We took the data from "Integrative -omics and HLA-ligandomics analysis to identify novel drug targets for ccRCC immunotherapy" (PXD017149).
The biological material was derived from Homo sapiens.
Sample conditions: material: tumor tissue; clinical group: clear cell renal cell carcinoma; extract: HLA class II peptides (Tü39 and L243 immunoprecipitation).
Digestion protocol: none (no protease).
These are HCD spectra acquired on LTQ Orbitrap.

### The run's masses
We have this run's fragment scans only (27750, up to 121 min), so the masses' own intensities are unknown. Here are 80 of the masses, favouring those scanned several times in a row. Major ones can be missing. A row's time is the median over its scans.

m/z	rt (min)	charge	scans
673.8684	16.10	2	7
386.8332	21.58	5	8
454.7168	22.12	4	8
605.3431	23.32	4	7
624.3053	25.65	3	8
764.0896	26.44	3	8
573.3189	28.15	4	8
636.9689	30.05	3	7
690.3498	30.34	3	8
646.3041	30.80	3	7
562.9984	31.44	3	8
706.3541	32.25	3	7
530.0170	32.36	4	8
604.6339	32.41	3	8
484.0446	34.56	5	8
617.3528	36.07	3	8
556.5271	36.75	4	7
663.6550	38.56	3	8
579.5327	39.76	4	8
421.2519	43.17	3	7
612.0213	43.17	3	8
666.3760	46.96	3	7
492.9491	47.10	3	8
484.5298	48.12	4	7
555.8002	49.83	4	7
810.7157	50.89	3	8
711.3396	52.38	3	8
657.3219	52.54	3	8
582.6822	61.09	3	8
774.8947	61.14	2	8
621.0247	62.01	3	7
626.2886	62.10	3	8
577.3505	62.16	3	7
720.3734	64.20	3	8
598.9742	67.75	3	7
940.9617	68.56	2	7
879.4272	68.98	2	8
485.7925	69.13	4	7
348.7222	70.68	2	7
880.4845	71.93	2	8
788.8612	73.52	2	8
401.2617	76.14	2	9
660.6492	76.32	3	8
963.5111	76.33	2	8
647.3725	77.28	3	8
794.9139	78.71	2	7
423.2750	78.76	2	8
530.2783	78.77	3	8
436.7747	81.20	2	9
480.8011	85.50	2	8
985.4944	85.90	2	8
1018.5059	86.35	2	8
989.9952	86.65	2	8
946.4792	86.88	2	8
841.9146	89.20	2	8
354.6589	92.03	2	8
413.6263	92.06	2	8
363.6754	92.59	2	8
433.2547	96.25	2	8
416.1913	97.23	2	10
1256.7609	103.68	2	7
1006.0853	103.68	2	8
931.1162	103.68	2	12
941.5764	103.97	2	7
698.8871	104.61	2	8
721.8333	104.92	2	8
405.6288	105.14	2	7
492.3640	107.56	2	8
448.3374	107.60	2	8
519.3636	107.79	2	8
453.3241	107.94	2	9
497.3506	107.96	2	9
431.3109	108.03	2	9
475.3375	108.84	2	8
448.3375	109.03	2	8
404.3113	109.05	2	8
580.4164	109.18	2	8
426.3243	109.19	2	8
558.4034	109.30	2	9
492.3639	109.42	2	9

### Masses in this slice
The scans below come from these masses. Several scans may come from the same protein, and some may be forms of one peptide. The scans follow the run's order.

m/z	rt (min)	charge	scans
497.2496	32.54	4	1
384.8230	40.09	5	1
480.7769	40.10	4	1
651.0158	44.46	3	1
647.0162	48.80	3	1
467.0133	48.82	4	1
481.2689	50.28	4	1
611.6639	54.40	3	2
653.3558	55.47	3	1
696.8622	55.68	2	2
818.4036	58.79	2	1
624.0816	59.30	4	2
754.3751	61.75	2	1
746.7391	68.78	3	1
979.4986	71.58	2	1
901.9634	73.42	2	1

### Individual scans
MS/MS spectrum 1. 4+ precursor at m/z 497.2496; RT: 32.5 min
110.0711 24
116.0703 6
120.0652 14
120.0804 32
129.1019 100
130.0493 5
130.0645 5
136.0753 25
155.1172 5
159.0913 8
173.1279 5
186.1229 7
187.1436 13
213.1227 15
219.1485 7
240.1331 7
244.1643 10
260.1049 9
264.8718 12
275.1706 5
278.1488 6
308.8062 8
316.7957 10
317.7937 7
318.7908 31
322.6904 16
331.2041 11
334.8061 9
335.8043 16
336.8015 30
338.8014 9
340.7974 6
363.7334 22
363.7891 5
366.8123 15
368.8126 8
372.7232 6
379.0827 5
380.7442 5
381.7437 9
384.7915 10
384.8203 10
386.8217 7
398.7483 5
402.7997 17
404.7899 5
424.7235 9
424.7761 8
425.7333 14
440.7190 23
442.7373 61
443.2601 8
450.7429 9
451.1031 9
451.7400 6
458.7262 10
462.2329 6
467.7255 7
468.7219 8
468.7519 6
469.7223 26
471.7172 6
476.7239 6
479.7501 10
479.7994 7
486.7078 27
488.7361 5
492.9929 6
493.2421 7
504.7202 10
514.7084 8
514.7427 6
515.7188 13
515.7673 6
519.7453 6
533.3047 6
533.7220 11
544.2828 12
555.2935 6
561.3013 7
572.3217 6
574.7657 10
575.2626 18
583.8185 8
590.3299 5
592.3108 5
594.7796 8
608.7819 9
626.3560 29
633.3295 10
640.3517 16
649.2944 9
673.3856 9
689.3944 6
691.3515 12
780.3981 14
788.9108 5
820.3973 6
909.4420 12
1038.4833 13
Possible identities: {"KGEKFVMQEEFSRDGKA": 0.90}
Identified fragments: {"275.1706": "y3", "633.3295": "y6", "780.3981": "y7", "909.4420": "y8", "1038.4833": "y9", "519.7453": "y9^2", "649.2944": "y11^2", "186.1229": "b2", "443.2601": "b4", "590.3299": "b5", "689.3944": "b6", "574.7657": "y10-H2O^2", "575.2626": "y10-NH3^2", "572.3217": "b5-H2O", "492.9929": "parent-NH3^4", "120.0804": "imm F", "493.2421": "parent-NH3^4 iso1"}

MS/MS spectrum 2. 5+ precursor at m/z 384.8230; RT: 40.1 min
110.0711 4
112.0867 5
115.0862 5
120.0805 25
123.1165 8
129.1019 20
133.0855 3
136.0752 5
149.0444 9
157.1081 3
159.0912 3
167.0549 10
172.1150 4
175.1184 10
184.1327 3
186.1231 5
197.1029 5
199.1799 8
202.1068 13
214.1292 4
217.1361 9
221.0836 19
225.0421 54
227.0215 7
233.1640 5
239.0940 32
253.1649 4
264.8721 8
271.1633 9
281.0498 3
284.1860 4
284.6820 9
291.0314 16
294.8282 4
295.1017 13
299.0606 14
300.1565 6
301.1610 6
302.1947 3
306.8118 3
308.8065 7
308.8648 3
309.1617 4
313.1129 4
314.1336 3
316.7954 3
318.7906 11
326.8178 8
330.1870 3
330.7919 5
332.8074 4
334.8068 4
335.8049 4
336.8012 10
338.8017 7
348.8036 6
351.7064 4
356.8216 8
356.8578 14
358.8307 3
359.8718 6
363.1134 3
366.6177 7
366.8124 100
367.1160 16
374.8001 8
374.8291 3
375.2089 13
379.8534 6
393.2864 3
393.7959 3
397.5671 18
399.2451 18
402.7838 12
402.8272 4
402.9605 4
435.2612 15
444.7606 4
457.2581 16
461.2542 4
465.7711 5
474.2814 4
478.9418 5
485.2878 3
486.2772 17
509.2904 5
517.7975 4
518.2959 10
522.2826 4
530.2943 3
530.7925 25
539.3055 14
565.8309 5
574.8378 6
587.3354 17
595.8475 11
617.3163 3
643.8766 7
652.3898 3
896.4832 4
Possible identities: {"SGRGKMLLFSGRRLWR": 0.99}
Identified fragments: {"175.1184": "y1", "474.2814": "y3", "465.7711": "y7^2", "595.8475": "y9^2", "397.5671": "y9^3", "652.3898": "y10^2", "435.2612": "y10^3", "478.9418": "y11^3", "301.1610": "b3", "486.2772": "b5", "617.3163": "b6", "309.1617": "b6^2", "157.1081": "y1-H2O", "457.2581": "y3-NH3", "587.3354": "y9-NH3^2", "643.8766": "y10-NH3^2", "300.1565": "b6-H2O^2", "530.2943": "b10-H2O^2", "399.2451": "int GRGK", "112.0867": "imm R-NH3", "120.0805": "imm F", "159.0912": "imm W"}

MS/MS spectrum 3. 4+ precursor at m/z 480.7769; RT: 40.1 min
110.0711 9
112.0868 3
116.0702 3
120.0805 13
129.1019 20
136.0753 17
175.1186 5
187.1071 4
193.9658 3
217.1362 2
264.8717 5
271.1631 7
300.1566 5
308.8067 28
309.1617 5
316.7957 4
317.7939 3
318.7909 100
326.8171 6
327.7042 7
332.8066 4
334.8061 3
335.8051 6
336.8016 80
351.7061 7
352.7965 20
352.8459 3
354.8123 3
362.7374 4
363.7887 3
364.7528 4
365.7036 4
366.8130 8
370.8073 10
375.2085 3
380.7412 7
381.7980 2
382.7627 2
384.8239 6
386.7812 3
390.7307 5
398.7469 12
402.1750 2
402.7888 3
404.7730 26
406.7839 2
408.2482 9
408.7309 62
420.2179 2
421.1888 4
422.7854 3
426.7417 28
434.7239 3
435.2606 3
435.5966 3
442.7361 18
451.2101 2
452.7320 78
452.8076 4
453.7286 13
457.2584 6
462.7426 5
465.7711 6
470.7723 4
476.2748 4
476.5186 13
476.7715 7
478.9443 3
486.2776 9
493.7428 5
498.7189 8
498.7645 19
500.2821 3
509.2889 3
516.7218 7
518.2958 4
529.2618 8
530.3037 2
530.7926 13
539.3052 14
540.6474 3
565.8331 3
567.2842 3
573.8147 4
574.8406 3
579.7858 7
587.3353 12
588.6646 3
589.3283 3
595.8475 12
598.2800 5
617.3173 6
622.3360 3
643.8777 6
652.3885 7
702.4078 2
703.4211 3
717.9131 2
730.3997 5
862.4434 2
The same neutral mass as scan 2, at another charge and at about the same time. Shared peaks include that scan's b6, b6^2, y1, y7^2, y9^2, y10^2, y10^3 and y11^3.
Possible identities: {"SGRGKMLLFSGRRLWR": 0.90}
Identified fragments: {"175.1186": "y1", "465.7711": "y7^2", "595.8475": "y9^2", "652.3885": "y10^2", "435.2606": "y10^3", "717.9131": "y11^2", "478.9443": "y11^3", "540.6474": "y13^3", "486.2776": "b5", "617.3173": "b6", "309.1617": "b6^2", "730.3997": "b7", "365.7036": "b7^2", "457.2584": "y3-NH3", "530.3037": "y8-H2O^2", "587.3353": "y9-NH3^2", "643.8777": "y10-NH3^2", "300.1566": "b6-H2O^2", "702.4078": "a7", "476.2748": "parent-H2O^4", "476.5186": "parent-NH3^4", "112.0868": "imm R-NH3", "120.0805": "imm F", "435.5966": "y10^3 iso1", "476.7715": "parent-NH3^4 iso1"}

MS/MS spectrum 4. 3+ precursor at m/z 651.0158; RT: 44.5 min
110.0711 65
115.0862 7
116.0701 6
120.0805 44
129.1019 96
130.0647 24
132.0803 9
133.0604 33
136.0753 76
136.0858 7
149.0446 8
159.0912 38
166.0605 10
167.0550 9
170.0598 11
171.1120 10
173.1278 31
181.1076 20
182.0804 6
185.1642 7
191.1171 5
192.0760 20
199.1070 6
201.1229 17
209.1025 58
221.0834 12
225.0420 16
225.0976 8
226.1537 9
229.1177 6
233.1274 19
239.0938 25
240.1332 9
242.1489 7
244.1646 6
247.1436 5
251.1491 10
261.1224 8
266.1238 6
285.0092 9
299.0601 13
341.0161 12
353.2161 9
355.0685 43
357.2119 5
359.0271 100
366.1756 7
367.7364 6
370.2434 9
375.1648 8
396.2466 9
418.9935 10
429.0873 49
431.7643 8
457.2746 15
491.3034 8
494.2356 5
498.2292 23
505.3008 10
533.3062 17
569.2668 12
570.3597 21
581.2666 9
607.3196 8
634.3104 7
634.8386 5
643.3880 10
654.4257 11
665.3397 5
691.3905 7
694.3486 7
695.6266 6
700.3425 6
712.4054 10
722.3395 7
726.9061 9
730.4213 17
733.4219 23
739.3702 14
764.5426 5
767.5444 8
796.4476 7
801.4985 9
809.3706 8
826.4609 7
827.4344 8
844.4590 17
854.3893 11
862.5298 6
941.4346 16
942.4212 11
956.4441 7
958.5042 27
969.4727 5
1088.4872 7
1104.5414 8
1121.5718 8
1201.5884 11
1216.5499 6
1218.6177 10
Possible identities: {"TVKQIYPYNNSQRLLN": 0.99}
Identified fragments: {"133.0604": "y1", "643.3880": "y5", "730.4213": "y6", "844.4590": "y7", "958.5042": "y8", "1121.5718": "y9", "1218.6177": "y10", "201.1229": "b2", "457.2746": "b4", "570.3597": "b5", "733.4219": "b6", "229.1177": "y2-NH3", "712.4054": "y6-H2O", "827.4344": "y7-NH3", "1104.5414": "y9-NH3", "1201.5884": "y10-NH3", "739.3702": "y12-NH3^2", "173.1278": "a2", "370.2434": "int KQI", "375.1648": "int PYN", "533.3062": "int KQIY", "136.0753": "imm Y"}

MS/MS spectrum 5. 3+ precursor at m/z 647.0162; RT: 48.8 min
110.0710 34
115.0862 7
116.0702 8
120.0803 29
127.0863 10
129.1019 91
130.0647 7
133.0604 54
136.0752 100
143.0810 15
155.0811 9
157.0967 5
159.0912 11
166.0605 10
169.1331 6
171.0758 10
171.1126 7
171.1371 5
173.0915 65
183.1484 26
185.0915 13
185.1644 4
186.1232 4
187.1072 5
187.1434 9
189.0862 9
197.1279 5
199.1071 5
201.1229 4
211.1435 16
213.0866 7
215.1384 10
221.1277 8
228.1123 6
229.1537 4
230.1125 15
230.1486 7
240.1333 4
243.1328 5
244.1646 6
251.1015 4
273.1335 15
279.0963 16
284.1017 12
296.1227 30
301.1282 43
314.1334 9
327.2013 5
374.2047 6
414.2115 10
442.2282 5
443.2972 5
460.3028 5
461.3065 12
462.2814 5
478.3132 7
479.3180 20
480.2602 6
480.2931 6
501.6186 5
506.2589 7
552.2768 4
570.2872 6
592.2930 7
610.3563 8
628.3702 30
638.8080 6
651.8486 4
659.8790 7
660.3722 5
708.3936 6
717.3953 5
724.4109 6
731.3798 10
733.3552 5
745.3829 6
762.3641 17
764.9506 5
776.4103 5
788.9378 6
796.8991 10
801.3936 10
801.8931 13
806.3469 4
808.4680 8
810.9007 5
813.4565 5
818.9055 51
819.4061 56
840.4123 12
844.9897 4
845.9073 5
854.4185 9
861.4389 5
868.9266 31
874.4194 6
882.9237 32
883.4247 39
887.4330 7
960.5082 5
Possible identities: {"DPTKQYKVMKTIPLYN": 0.99}
Identified fragments: {"133.0604": "y1", "296.1227": "y2", "506.2589": "y4", "813.4565": "y13^2", "213.0866": "b2", "314.1334": "b3", "442.2282": "b4", "570.2872": "b5", "733.3552": "b6", "861.4389": "b7", "960.5082": "b8", "717.3953": "b12^2", "279.0963": "y2-NH3", "552.2768": "b5-H2O", "651.8486": "b11-H2O^2", "708.3936": "b12-H2O^2", "185.0915": "a2", "327.2013": "int PTK", "374.2047": "int PLY", "136.0752": "imm Y"}

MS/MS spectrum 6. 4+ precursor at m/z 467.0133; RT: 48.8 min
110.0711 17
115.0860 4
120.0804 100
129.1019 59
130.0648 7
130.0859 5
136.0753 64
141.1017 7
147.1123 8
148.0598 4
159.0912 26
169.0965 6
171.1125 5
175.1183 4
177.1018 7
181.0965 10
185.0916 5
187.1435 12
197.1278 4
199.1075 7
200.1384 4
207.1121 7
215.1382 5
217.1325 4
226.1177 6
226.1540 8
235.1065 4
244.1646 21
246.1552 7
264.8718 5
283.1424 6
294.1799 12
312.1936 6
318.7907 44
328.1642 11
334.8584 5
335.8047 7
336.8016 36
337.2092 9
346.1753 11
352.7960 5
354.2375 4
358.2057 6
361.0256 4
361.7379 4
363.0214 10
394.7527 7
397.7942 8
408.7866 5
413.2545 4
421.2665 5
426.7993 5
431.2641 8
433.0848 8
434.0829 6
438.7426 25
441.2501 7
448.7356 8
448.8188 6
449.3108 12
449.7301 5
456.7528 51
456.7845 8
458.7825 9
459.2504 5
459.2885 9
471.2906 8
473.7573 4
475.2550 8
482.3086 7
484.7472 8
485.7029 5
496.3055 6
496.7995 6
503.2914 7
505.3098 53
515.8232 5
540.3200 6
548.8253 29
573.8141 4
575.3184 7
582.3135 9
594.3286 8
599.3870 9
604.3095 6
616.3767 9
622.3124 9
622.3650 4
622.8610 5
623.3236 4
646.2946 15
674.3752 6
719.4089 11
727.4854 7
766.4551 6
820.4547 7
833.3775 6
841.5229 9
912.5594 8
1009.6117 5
Possible identities: {"FPTIYFSPANKKLNPK": 0.99}
Identified fragments: {"147.1123": "y1", "244.1646": "y2", "358.2057": "y3", "471.2906": "y4", "599.3870": "y5", "727.4854": "y6", "841.5229": "y7", "421.2665": "y7^2", "912.5594": "y8", "456.7845": "y8^2", "1009.6117": "y9", "505.3098": "y9^2", "337.2092": "y9^3", "548.8253": "y10^2", "622.3650": "y11^2", "346.1753": "b3", "129.1019": "y1-H2O", "130.0859": "y1-NH3", "226.1540": "y2-H2O", "496.7995": "y9-NH3^2", "328.1642": "b3-H2O", "441.2501": "b4-H2O", "604.3095": "b5-H2O", "217.1325": "a2", "294.1799": "int PTI-H2O", "312.1936": "int PTI", "475.2550": "int PTIY", "120.0804": "imm F", "136.0753": "imm Y", "622.8610": "y11^2 iso1"}

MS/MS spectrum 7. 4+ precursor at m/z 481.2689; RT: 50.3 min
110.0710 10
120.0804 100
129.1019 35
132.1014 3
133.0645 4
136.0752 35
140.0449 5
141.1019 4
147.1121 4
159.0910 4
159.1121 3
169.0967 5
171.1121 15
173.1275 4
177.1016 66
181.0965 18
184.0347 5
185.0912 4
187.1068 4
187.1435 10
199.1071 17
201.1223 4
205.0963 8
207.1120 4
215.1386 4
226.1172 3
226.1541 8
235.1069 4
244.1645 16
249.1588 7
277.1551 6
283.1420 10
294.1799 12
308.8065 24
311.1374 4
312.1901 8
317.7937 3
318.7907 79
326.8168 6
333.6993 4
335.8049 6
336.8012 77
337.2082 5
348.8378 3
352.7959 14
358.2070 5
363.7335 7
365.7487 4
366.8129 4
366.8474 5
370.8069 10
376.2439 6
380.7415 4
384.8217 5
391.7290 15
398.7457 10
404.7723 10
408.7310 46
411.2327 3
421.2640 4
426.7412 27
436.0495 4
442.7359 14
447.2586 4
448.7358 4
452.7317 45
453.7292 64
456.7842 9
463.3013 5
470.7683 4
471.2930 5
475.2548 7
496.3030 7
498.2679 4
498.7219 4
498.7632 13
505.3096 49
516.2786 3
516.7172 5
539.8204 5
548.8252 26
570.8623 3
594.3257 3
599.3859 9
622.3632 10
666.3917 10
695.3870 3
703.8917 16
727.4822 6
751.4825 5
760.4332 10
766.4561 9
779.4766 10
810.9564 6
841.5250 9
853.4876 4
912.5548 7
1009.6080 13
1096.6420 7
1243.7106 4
Compared with scan 6, this peptide measures about 57.02 Da heavier. Shared peaks include scan 6's y7^2, y8, y8^2, y9, y9^2, y9^3, y10^2 and y11^2.
Possible identities: {"GFPTIYFSPANKKLNPK": 0.99}
Identified fragments: {"147.1121": "y1", "244.1645": "y2", "358.2070": "y3", "471.2930": "y4", "599.3859": "y5", "727.4822": "y6", "841.5250": "y7", "421.2640": "y7^2", "912.5548": "y8", "456.7842": "y8^2", "1009.6080": "y9", "505.3096": "y9^2", "337.2082": "y9^3", "1096.6420": "y10", "548.8252": "y10^2", "1243.7106": "y11", "622.3632": "y11^2", "703.8917": "y12^2", "760.4332": "y13^2", "810.9564": "y14^2", "205.0963": "b2", "516.2786": "b5", "129.1019": "y1-H2O", "226.1541": "y2-H2O", "539.8204": "y10-H2O^2", "498.2679": "b5-H2O", "177.1016": "a2", "294.1799": "int PTI-H2O", "312.1901": "int PTI", "411.2327": "int PANK", "475.2548": "int PTIY", "120.0804": "imm F", "136.0752": "imm Y"}

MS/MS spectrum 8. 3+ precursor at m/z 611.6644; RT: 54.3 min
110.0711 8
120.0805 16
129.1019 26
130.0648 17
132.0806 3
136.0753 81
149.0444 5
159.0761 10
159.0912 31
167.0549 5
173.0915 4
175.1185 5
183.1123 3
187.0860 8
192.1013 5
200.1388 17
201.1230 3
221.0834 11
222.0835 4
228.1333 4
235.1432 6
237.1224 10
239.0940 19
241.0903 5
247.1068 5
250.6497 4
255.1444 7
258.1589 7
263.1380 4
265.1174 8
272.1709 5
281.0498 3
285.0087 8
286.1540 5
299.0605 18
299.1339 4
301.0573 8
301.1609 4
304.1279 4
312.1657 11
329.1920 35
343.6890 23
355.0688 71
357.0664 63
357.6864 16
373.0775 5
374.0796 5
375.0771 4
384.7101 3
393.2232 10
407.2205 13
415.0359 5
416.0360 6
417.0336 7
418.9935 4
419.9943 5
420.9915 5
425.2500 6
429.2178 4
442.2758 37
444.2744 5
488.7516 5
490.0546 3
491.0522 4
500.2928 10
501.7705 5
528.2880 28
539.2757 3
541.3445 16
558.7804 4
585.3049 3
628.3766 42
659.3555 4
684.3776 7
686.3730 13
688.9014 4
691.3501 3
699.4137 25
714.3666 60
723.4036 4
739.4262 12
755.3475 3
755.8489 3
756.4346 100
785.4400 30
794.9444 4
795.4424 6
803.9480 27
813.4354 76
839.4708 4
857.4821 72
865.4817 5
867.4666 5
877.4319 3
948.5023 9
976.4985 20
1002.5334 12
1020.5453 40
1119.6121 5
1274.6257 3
Possible identities: {"SGRQVWVYTGASVLGPR": 0.99}
Identified fragments: {"175.1185": "y1", "272.1709": "y2", "329.1920": "y3", "442.2758": "y4", "541.3445": "y5", "628.3766": "y6", "699.4137": "y7", "756.4346": "y8", "857.4821": "y9", "1020.5453": "y10", "1119.6121": "y11", "301.1609": "b3", "429.2178": "b4", "528.2880": "b5", "714.3666": "b6", "357.6864": "b6^2", "813.4354": "b7", "407.2205": "b7^2", "976.4985": "b8", "488.7516": "b8^2", "539.2757": "b9^2", "255.1444": "y2-NH3", "312.1657": "y3-NH3", "425.2500": "y4-NH3", "839.4708": "y9-H2O", "1002.5334": "y10-H2O", "501.7705": "y10-H2O^2", "558.7804": "b10-H2O^2", "1274.6257": "b12-H2O", "500.2928": "a5", "686.3730": "a6", "785.4400": "a7", "948.5023": "a8", "159.0761": "int TG", "200.1388": "int QV-CO", "228.1333": "int QV", "235.1432": "int VY-CO", "237.1224": "int YT-CO", "247.1068": "int YT-H2O", "258.1589": "int VW-CO", "263.1380": "int VY", "265.1174": "int YT", "286.1540": "int VW", "136.0753": "imm Y", "159.0912": "imm W"}

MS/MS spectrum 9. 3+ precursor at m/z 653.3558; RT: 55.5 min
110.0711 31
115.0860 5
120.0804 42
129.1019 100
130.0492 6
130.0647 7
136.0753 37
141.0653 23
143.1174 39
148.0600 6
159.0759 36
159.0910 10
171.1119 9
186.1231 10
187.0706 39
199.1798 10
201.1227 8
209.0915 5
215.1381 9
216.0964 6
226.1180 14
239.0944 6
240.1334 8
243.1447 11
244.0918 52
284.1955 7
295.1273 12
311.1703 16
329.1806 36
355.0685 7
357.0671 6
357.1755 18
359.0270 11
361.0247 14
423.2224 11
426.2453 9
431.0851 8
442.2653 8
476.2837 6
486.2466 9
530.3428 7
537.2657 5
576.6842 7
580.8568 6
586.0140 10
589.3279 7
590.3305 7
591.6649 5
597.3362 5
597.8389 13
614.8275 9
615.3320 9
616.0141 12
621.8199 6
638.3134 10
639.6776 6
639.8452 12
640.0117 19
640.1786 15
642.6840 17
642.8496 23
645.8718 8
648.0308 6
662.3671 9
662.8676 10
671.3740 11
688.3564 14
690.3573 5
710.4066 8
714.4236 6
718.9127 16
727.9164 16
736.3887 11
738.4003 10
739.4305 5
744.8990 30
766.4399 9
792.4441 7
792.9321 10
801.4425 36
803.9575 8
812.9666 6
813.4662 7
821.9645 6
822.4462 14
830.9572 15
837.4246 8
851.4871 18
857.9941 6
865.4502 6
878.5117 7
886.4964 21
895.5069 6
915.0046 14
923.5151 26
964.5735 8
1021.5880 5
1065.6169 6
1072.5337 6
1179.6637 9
Possible identities: {"GEGIILFRPSHLTNKFE": 0.99}
Identified fragments: {"148.0600": "y1", "295.1273": "y2", "423.2224": "y3", "537.2657": "y4", "638.3134": "y5", "1072.5337": "y9", "614.8275": "y10^2", "688.3564": "y11^2", "744.8990": "y12^2", "801.4425": "y13^2", "886.4964": "y15^2", "187.0706": "b2", "244.0918": "b3", "357.1755": "b4", "130.0492": "y1-H2O", "736.3887": "y12-NH3^2", "792.9321": "y13-NH3^2", "159.0759": "a2", "216.0964": "a3", "329.1806": "a4", "284.1955": "int GII", "530.3428": "int ILFR", "110.0711": "imm H", "120.0804": "imm F", "615.3320": "y10^2 iso1"}

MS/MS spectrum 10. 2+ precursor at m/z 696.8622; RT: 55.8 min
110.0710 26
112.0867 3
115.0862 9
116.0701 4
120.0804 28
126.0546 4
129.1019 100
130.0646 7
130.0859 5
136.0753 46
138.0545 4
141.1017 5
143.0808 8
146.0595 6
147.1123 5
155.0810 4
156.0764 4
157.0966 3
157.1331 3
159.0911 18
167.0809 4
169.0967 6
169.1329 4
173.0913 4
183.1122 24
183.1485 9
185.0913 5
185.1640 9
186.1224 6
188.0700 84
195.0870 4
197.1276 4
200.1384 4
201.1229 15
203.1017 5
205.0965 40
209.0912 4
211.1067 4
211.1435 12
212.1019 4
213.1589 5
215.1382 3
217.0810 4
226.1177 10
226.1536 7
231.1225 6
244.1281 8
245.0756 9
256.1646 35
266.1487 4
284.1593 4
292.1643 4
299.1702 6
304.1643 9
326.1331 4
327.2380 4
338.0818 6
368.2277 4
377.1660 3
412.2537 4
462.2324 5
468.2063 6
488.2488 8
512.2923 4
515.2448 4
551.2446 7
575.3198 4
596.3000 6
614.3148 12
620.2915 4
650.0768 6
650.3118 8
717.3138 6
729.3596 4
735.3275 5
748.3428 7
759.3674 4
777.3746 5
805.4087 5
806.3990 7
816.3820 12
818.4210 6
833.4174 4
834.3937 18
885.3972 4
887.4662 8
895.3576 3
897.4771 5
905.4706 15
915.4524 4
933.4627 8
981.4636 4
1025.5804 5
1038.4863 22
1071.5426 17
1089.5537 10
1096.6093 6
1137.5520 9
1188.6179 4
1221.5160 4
Possible identities: {"AAIVGYKDSPSVW": 0.99}
Identified fragments: {"205.0965": "y1", "304.1643": "y2", "488.2488": "y4", "981.4636": "y8", "1038.4863": "y9", "1137.5520": "y10", "143.0808": "b2", "256.1646": "b3", "412.2537": "b5", "575.3198": "b6", "905.4706": "b9", "1089.5537": "b11", "1188.6179": "b12", "887.4662": "b9-H2O", "1071.5426": "b11-H2O", "115.0862": "a2", "266.1487": "int PSV-H2O", "284.1593": "int PSV", "136.0753": "imm Y", "159.0911": "imm W"}

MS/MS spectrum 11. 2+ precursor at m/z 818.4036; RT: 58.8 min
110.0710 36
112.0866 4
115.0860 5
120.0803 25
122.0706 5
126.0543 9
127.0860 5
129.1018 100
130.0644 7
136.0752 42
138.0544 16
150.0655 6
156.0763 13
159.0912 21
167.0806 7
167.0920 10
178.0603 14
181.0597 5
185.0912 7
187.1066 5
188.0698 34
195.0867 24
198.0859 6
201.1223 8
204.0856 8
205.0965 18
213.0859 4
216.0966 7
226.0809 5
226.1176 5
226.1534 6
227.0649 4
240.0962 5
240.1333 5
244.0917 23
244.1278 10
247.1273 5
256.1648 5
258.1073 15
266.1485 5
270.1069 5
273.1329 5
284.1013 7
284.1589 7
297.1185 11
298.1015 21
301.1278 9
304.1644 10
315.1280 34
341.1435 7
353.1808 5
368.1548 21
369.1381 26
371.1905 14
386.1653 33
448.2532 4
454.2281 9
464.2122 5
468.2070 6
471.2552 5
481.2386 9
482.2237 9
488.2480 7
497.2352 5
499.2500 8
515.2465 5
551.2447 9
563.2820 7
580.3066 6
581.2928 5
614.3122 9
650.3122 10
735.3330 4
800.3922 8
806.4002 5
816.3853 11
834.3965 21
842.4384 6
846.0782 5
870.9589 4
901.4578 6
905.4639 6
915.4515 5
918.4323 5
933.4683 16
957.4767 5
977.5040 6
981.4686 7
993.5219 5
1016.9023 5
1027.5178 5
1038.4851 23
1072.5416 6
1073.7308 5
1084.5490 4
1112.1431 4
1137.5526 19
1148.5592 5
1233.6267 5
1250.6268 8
Against scan 10, this peptide measures about 243.08 Da heavier. Recurring here: scan 10's y1, y2, y4, y8, y9 and y10. Shifted by that mass: that scan's b2 to 386.1653 (b4 here), b3 to 499.2500 (b5 here), b9 to 1148.5592 (b11 here).
Possible identities: {"QDAAIVGYKDSPSVW": 0.99}
Identified fragments: {"205.0965": "y1", "304.1644": "y2", "488.2480": "y4", "981.4686": "y8", "1038.4851": "y9", "1137.5526": "y10", "1250.6268": "y11", "244.0917": "b2", "315.1280": "b3", "386.1653": "b4", "499.2500": "b5", "1148.5592": "b11", "226.0809": "b2-H2O", "227.0649": "b2-NH3", "297.1185": "b3-H2O", "298.1015": "b3-NH3", "368.1548": "b4-H2O", "369.1381": "b4-NH3", "481.2386": "b5-H2O", "482.2237": "b5-NH3", "580.3066": "b6-H2O", "581.2928": "b6-NH3", "800.3922": "b8-H2O", "216.0966": "a2", "471.2552": "a5", "256.1648": "int AAI", "258.1073": "int DAA", "266.1485": "int PSV-H2O", "284.1589": "int PSV", "371.1905": "int DAAI", "448.2532": "int VGYK", "464.2122": "int GYKD", "136.0752": "imm Y", "159.0912": "imm W"}

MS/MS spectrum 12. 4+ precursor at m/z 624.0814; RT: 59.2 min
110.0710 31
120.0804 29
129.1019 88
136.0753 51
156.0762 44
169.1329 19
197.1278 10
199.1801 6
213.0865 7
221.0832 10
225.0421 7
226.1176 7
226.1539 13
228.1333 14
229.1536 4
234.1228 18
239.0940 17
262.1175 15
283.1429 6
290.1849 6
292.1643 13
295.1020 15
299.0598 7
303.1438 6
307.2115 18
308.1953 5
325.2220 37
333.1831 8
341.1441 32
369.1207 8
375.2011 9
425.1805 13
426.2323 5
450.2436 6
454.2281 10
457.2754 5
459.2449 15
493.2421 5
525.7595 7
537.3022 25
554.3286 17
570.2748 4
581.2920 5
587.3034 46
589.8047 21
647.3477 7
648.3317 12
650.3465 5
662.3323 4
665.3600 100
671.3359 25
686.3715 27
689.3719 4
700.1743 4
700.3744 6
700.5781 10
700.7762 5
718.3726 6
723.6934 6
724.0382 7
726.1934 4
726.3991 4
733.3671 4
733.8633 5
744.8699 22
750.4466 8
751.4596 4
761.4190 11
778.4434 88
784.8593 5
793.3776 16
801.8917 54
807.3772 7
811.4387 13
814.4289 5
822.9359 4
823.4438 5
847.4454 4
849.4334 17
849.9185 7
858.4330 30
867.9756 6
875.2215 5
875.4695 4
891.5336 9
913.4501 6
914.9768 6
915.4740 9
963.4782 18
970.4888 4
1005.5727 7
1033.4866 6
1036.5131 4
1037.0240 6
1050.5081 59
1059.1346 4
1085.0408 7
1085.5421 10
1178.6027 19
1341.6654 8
Possible identities: {"KPVPDQIINFYKSNYVQRFH": 0.99}
Identified fragments: {"156.0762": "y1", "303.1438": "y2", "459.2449": "y3", "587.3034": "y4", "686.3715": "y5", "849.4334": "y6", "963.4782": "y7", "1050.5081": "y8", "525.7595": "y8^2", "1178.6027": "y9", "589.8047": "y9^2", "1341.6654": "y10", "671.3359": "y10^2", "744.8699": "y11^2", "801.8917": "y12^2", "858.4330": "y13^2", "914.9768": "y14^2", "1036.5131": "y16^2", "1085.0408": "y17^2", "723.6934": "y17^3", "226.1539": "b2", "325.2220": "b3", "537.3022": "b5", "665.3600": "b6", "333.1831": "b6^2", "778.4434": "b7", "891.5336": "b8", "1005.5727": "b9", "822.9359": "b14^2", "570.2748": "y4-NH3", "1033.4866": "y8-NH3", "581.2920": "y9-NH3^2", "662.3323": "y10-H2O^2", "793.3776": "y12-NH3^2", "849.9185": "y13-NH3^2", "970.4888": "y15-NH3^2", "307.2115": "b3-H2O", "308.1953": "b3-NH3", "647.3477": "b6-H2O", "648.3317": "b6-NH3", "761.4190": "b7-NH3", "814.4289": "b14-NH3^2", "750.4466": "a7", "169.1329": "int PV-CO", "197.1278": "int PV", "213.0865": "int PD", "228.1333": "int IN", "234.1228": "int NF-CO", "262.1175": "int NF", "292.1643": "int YK", "341.1441": "int PDQ", "375.2011": "int INF", "425.1805": "int NFY", "454.2281": "int PDQI", "493.2421": "int YKSN", "650.3465": "int PVPDQI", "110.0710": "imm H", "120.0804": "imm F", "136.0753": "imm Y", "823.4438": "b14^2 iso1", "915.4740": "y14^2 iso1", "1085.5421": "y17^2 iso1"}

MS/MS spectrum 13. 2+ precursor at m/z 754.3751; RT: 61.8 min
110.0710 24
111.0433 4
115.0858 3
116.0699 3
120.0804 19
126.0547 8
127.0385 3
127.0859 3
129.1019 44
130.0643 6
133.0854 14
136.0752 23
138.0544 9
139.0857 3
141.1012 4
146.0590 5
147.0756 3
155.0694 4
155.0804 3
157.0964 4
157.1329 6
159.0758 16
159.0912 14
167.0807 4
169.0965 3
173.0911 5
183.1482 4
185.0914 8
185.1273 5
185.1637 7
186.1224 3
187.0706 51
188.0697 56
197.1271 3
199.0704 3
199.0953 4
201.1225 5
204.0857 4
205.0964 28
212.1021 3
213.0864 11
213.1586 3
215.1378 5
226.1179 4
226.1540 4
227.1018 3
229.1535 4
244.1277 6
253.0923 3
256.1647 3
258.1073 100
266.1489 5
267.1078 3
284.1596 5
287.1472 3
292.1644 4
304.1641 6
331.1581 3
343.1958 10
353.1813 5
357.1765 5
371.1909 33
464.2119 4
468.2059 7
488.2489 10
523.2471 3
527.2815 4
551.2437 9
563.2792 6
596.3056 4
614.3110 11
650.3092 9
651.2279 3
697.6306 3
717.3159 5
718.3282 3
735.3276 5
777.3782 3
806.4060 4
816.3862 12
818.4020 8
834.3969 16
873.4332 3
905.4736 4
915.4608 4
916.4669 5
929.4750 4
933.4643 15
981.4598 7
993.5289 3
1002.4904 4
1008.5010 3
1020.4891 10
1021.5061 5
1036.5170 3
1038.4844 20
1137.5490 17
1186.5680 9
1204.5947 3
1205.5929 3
Compared with scan 10, the neutral mass is about 115.03 Da heavier. The peaks in common include scan 10's y1, y2, y4, y8, y9 and y10. Shifted by that mass: scan 10's b2 to 258.1073 (b3 here), b3 to 371.1909 (b4 here), b5 to 527.2815 (b6 here), b9 to 1020.4891 (b10 here).
Possible identities: {"DAAIVGYKDSPSVW": 0.99}
Identified fragments: {"205.0964": "y1", "304.1641": "y2", "488.2489": "y4", "818.4020": "y7", "981.4598": "y8", "1038.4844": "y9", "1137.5490": "y10", "187.0706": "b2", "258.1073": "b3", "371.1909": "b4", "527.2815": "b6", "933.4643": "b9", "1020.4891": "b10", "353.1813": "b4-H2O", "915.4608": "b9-H2O", "1002.4904": "b10-H2O", "1186.5680": "b12-H2O", "159.0758": "a2", "343.1958": "a4", "905.4736": "a9", "129.1019": "int VG-CO", "157.0964": "int VG", "157.1329": "int AI-CO", "167.0807": "int SP-H2O", "185.0914": "int SP", "185.1273": "int AI", "185.1637": "int IV-CO", "213.1586": "int IV", "244.1277": "int KD", "256.1647": "int AAI", "266.1489": "int PSV-H2O", "284.1596": "int PSV", "292.1644": "int YK", "331.1581": "int KDS", "464.2119": "int GYKD", "136.0752": "imm Y", "159.0912": "imm W", "916.4669": "b9-H2O iso1"}

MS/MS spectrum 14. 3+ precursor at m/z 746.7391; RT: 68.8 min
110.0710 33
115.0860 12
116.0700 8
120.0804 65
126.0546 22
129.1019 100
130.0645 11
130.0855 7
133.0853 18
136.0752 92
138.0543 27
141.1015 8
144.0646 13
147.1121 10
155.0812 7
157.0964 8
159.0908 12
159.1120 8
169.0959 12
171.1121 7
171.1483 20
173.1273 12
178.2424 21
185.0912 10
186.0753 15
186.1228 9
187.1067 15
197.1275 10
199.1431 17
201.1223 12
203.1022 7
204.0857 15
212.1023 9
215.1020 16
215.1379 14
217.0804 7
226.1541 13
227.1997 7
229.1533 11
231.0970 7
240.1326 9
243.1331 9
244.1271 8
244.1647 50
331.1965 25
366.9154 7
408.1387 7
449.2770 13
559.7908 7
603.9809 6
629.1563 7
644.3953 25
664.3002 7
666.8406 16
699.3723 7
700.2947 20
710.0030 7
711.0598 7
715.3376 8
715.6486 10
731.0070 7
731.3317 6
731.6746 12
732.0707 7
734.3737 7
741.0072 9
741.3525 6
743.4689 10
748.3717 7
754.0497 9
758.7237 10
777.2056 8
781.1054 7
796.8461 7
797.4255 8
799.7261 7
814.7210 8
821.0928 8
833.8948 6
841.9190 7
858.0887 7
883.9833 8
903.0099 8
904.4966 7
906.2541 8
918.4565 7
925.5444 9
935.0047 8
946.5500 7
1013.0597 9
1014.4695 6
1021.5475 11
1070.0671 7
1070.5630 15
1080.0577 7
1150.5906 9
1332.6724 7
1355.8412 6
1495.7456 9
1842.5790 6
Possible identities: {"VDEKARLIYEDYVSILSPK": 0.99}
Identified fragments: {"147.1121": "y1", "244.1647": "y2", "331.1965": "y3", "644.3953": "y6", "743.4689": "y7", "1021.5475": "y9", "1150.5906": "y10", "883.9833": "y15^2", "1070.0671": "y18^2", "215.1020": "b2", "699.3723": "b6", "925.5444": "b8", "1332.6724": "b11", "666.8406": "b11^2", "1495.7456": "b12", "748.3717": "b12^2", "129.1019": "y1-H2O", "130.0855": "y1-NH3", "226.1541": "y2-H2O", "157.0964": "y3-H2O^2", "187.1067": "a2", "408.1387": "int YED", "136.0752": "imm Y", "1070.5630": "y18^2 iso1"}

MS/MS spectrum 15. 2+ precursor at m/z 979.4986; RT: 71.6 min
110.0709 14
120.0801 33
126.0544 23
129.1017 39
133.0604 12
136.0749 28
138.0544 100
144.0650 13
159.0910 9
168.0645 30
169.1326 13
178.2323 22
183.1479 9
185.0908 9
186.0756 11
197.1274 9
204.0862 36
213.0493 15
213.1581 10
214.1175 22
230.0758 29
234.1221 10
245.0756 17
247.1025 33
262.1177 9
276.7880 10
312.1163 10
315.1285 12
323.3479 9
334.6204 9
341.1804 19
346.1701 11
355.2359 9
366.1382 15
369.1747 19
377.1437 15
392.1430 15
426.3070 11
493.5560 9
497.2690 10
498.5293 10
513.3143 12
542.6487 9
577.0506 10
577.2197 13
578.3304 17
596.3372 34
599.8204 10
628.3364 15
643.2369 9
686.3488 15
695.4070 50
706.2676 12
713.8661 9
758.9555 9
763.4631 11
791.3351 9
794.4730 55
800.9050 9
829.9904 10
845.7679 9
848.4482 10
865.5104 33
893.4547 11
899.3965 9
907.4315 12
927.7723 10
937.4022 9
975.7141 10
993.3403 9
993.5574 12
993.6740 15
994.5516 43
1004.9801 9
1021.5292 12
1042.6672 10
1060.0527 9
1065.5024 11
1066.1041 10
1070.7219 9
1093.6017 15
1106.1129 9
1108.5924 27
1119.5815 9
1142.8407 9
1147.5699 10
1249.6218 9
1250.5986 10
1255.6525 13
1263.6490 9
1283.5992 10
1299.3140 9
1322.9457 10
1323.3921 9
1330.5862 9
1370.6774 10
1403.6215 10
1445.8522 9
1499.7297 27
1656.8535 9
Possible identities: {"DGPVKVVVAENFDEIVNN": 0.99}
Identified fragments: {"133.0604": "y1", "247.1025": "y2", "346.1701": "y3", "369.1747": "b4", "497.2690": "b5", "596.3372": "b6", "695.4070": "b7", "794.4730": "b8", "865.5104": "b9", "994.5516": "b10", "1108.5924": "b11", "1255.6525": "b12", "628.3364": "b12^2", "1370.6774": "b13", "1499.7297": "b14", "230.0758": "y2-NH3", "578.3304": "b6-H2O", "341.1804": "a4", "315.1285": "int AEN", "377.1437": "int NFD", "392.1430": "int FDE", "426.3070": "int VKVV", "120.0801": "imm F"}

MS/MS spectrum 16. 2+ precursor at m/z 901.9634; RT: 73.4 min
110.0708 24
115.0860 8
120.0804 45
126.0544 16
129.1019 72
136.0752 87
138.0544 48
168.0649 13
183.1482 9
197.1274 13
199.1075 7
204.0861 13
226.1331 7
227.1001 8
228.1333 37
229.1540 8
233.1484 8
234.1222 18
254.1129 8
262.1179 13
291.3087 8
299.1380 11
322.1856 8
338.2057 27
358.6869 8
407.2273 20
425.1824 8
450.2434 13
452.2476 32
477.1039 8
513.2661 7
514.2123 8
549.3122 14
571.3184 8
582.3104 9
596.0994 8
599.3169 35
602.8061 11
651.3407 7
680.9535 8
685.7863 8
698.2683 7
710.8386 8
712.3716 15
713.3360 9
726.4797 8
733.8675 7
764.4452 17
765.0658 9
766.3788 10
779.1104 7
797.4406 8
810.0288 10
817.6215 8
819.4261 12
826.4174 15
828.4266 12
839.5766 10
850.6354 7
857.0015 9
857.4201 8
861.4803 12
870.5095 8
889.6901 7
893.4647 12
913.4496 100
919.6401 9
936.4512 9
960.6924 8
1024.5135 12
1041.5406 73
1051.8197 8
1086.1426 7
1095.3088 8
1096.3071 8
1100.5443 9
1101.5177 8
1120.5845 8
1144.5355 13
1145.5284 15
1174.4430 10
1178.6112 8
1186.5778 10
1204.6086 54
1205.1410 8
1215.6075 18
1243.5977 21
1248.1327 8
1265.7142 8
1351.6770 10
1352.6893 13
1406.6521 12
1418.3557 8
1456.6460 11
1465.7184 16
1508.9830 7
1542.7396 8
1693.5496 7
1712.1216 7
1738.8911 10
Possible identities: {"[-17.0265]-QIINFYKSNYVQRF": 0.99}
Identified fragments: {"322.1856": "y2", "450.2434": "y3", "549.3122": "y4", "712.3716": "y5", "826.4174": "y6", "913.4496": "y7", "1041.5406": "y8", "1204.6086": "y9", "602.8061": "y9^2", "1351.6770": "y10", "1465.7184": "y11", "338.2057": "b3", "452.2476": "b4", "599.3169": "b5", "819.4261": "b13^2", "1024.5135": "y8-NH3", "197.1274": "a2", "571.3184": "a5", "228.1333": "int IN", "234.1222": "int NF-CO", "262.1179": "int NF", "425.1824": "int NFY", "120.0804": "imm F", "136.0752": "imm Y", "1352.6893": "y10 iso1"}

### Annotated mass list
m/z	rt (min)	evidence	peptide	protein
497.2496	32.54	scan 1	KGEKFVMQEEFSRDGKA	PDIA3
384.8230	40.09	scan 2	SGRGKMLLFSGRRLWR	MMP9
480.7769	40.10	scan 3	SGRGKMLLFSGRRLWR	MMP9
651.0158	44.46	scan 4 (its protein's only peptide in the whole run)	TVKQIYPYNNSQRLLN	FAM20A (rests on one peptide)
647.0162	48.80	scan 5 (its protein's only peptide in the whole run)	DPTKQYKVMKTIPLYN	MYO1D (rests on one peptide)
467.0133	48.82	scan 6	FPTIYFSPANKKLNPK	PDIA3
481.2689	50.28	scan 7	GFPTIYFSPANKKLNPK	PDIA3
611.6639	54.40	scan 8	SGRQVWVYTGASVLGPR	MMP9
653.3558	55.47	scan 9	GEGIILFRPSHLTNKFE	PDIA3
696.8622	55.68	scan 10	AAIVGYKDSPSVW	PFN1
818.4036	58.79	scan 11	QDAAIVGYKDSPSVW	PFN1
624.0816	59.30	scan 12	KPVPDQIINFYKSNYVQRFH	DOCK2
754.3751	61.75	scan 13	DAAIVGYKDSPSVW	PFN1
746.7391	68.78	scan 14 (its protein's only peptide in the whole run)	VDEKARLIYEDYVSILSPK	RGS19 (rests on one peptide)
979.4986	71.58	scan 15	DGPVKVVVAENFDEIVNN	PDIA3
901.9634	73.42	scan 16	[-17.0265]-QIINFYKSNYVQRF	DOCK2

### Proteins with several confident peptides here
- Scans 1, 6, 7, 9 and 15: 5 peptides of Protein disulfide-isomerase A3 (PDIA3, P30101). These scans cover residues 200-216, 332-348, 375-392 and 449-465 of its 505 residues.
- Scans 2, 3 and 8: 2 peptides of Matrix metalloproteinase-9 (MMP9, P14780). These scans cover residues 583-599 and 619-634 of its 707 residues.
- Scans 10, 11 and 13: 3 peptides of Profilin-1 (PFN1, P07737). These scans cover residues 18-32 of its 140 residues.
- Scans 12 and 16: 2 peptides of Dedicator of cytokinesis protein 2 (DOCK2, Q92608). These scans cover residues 1424-1443 of its 1830 residues.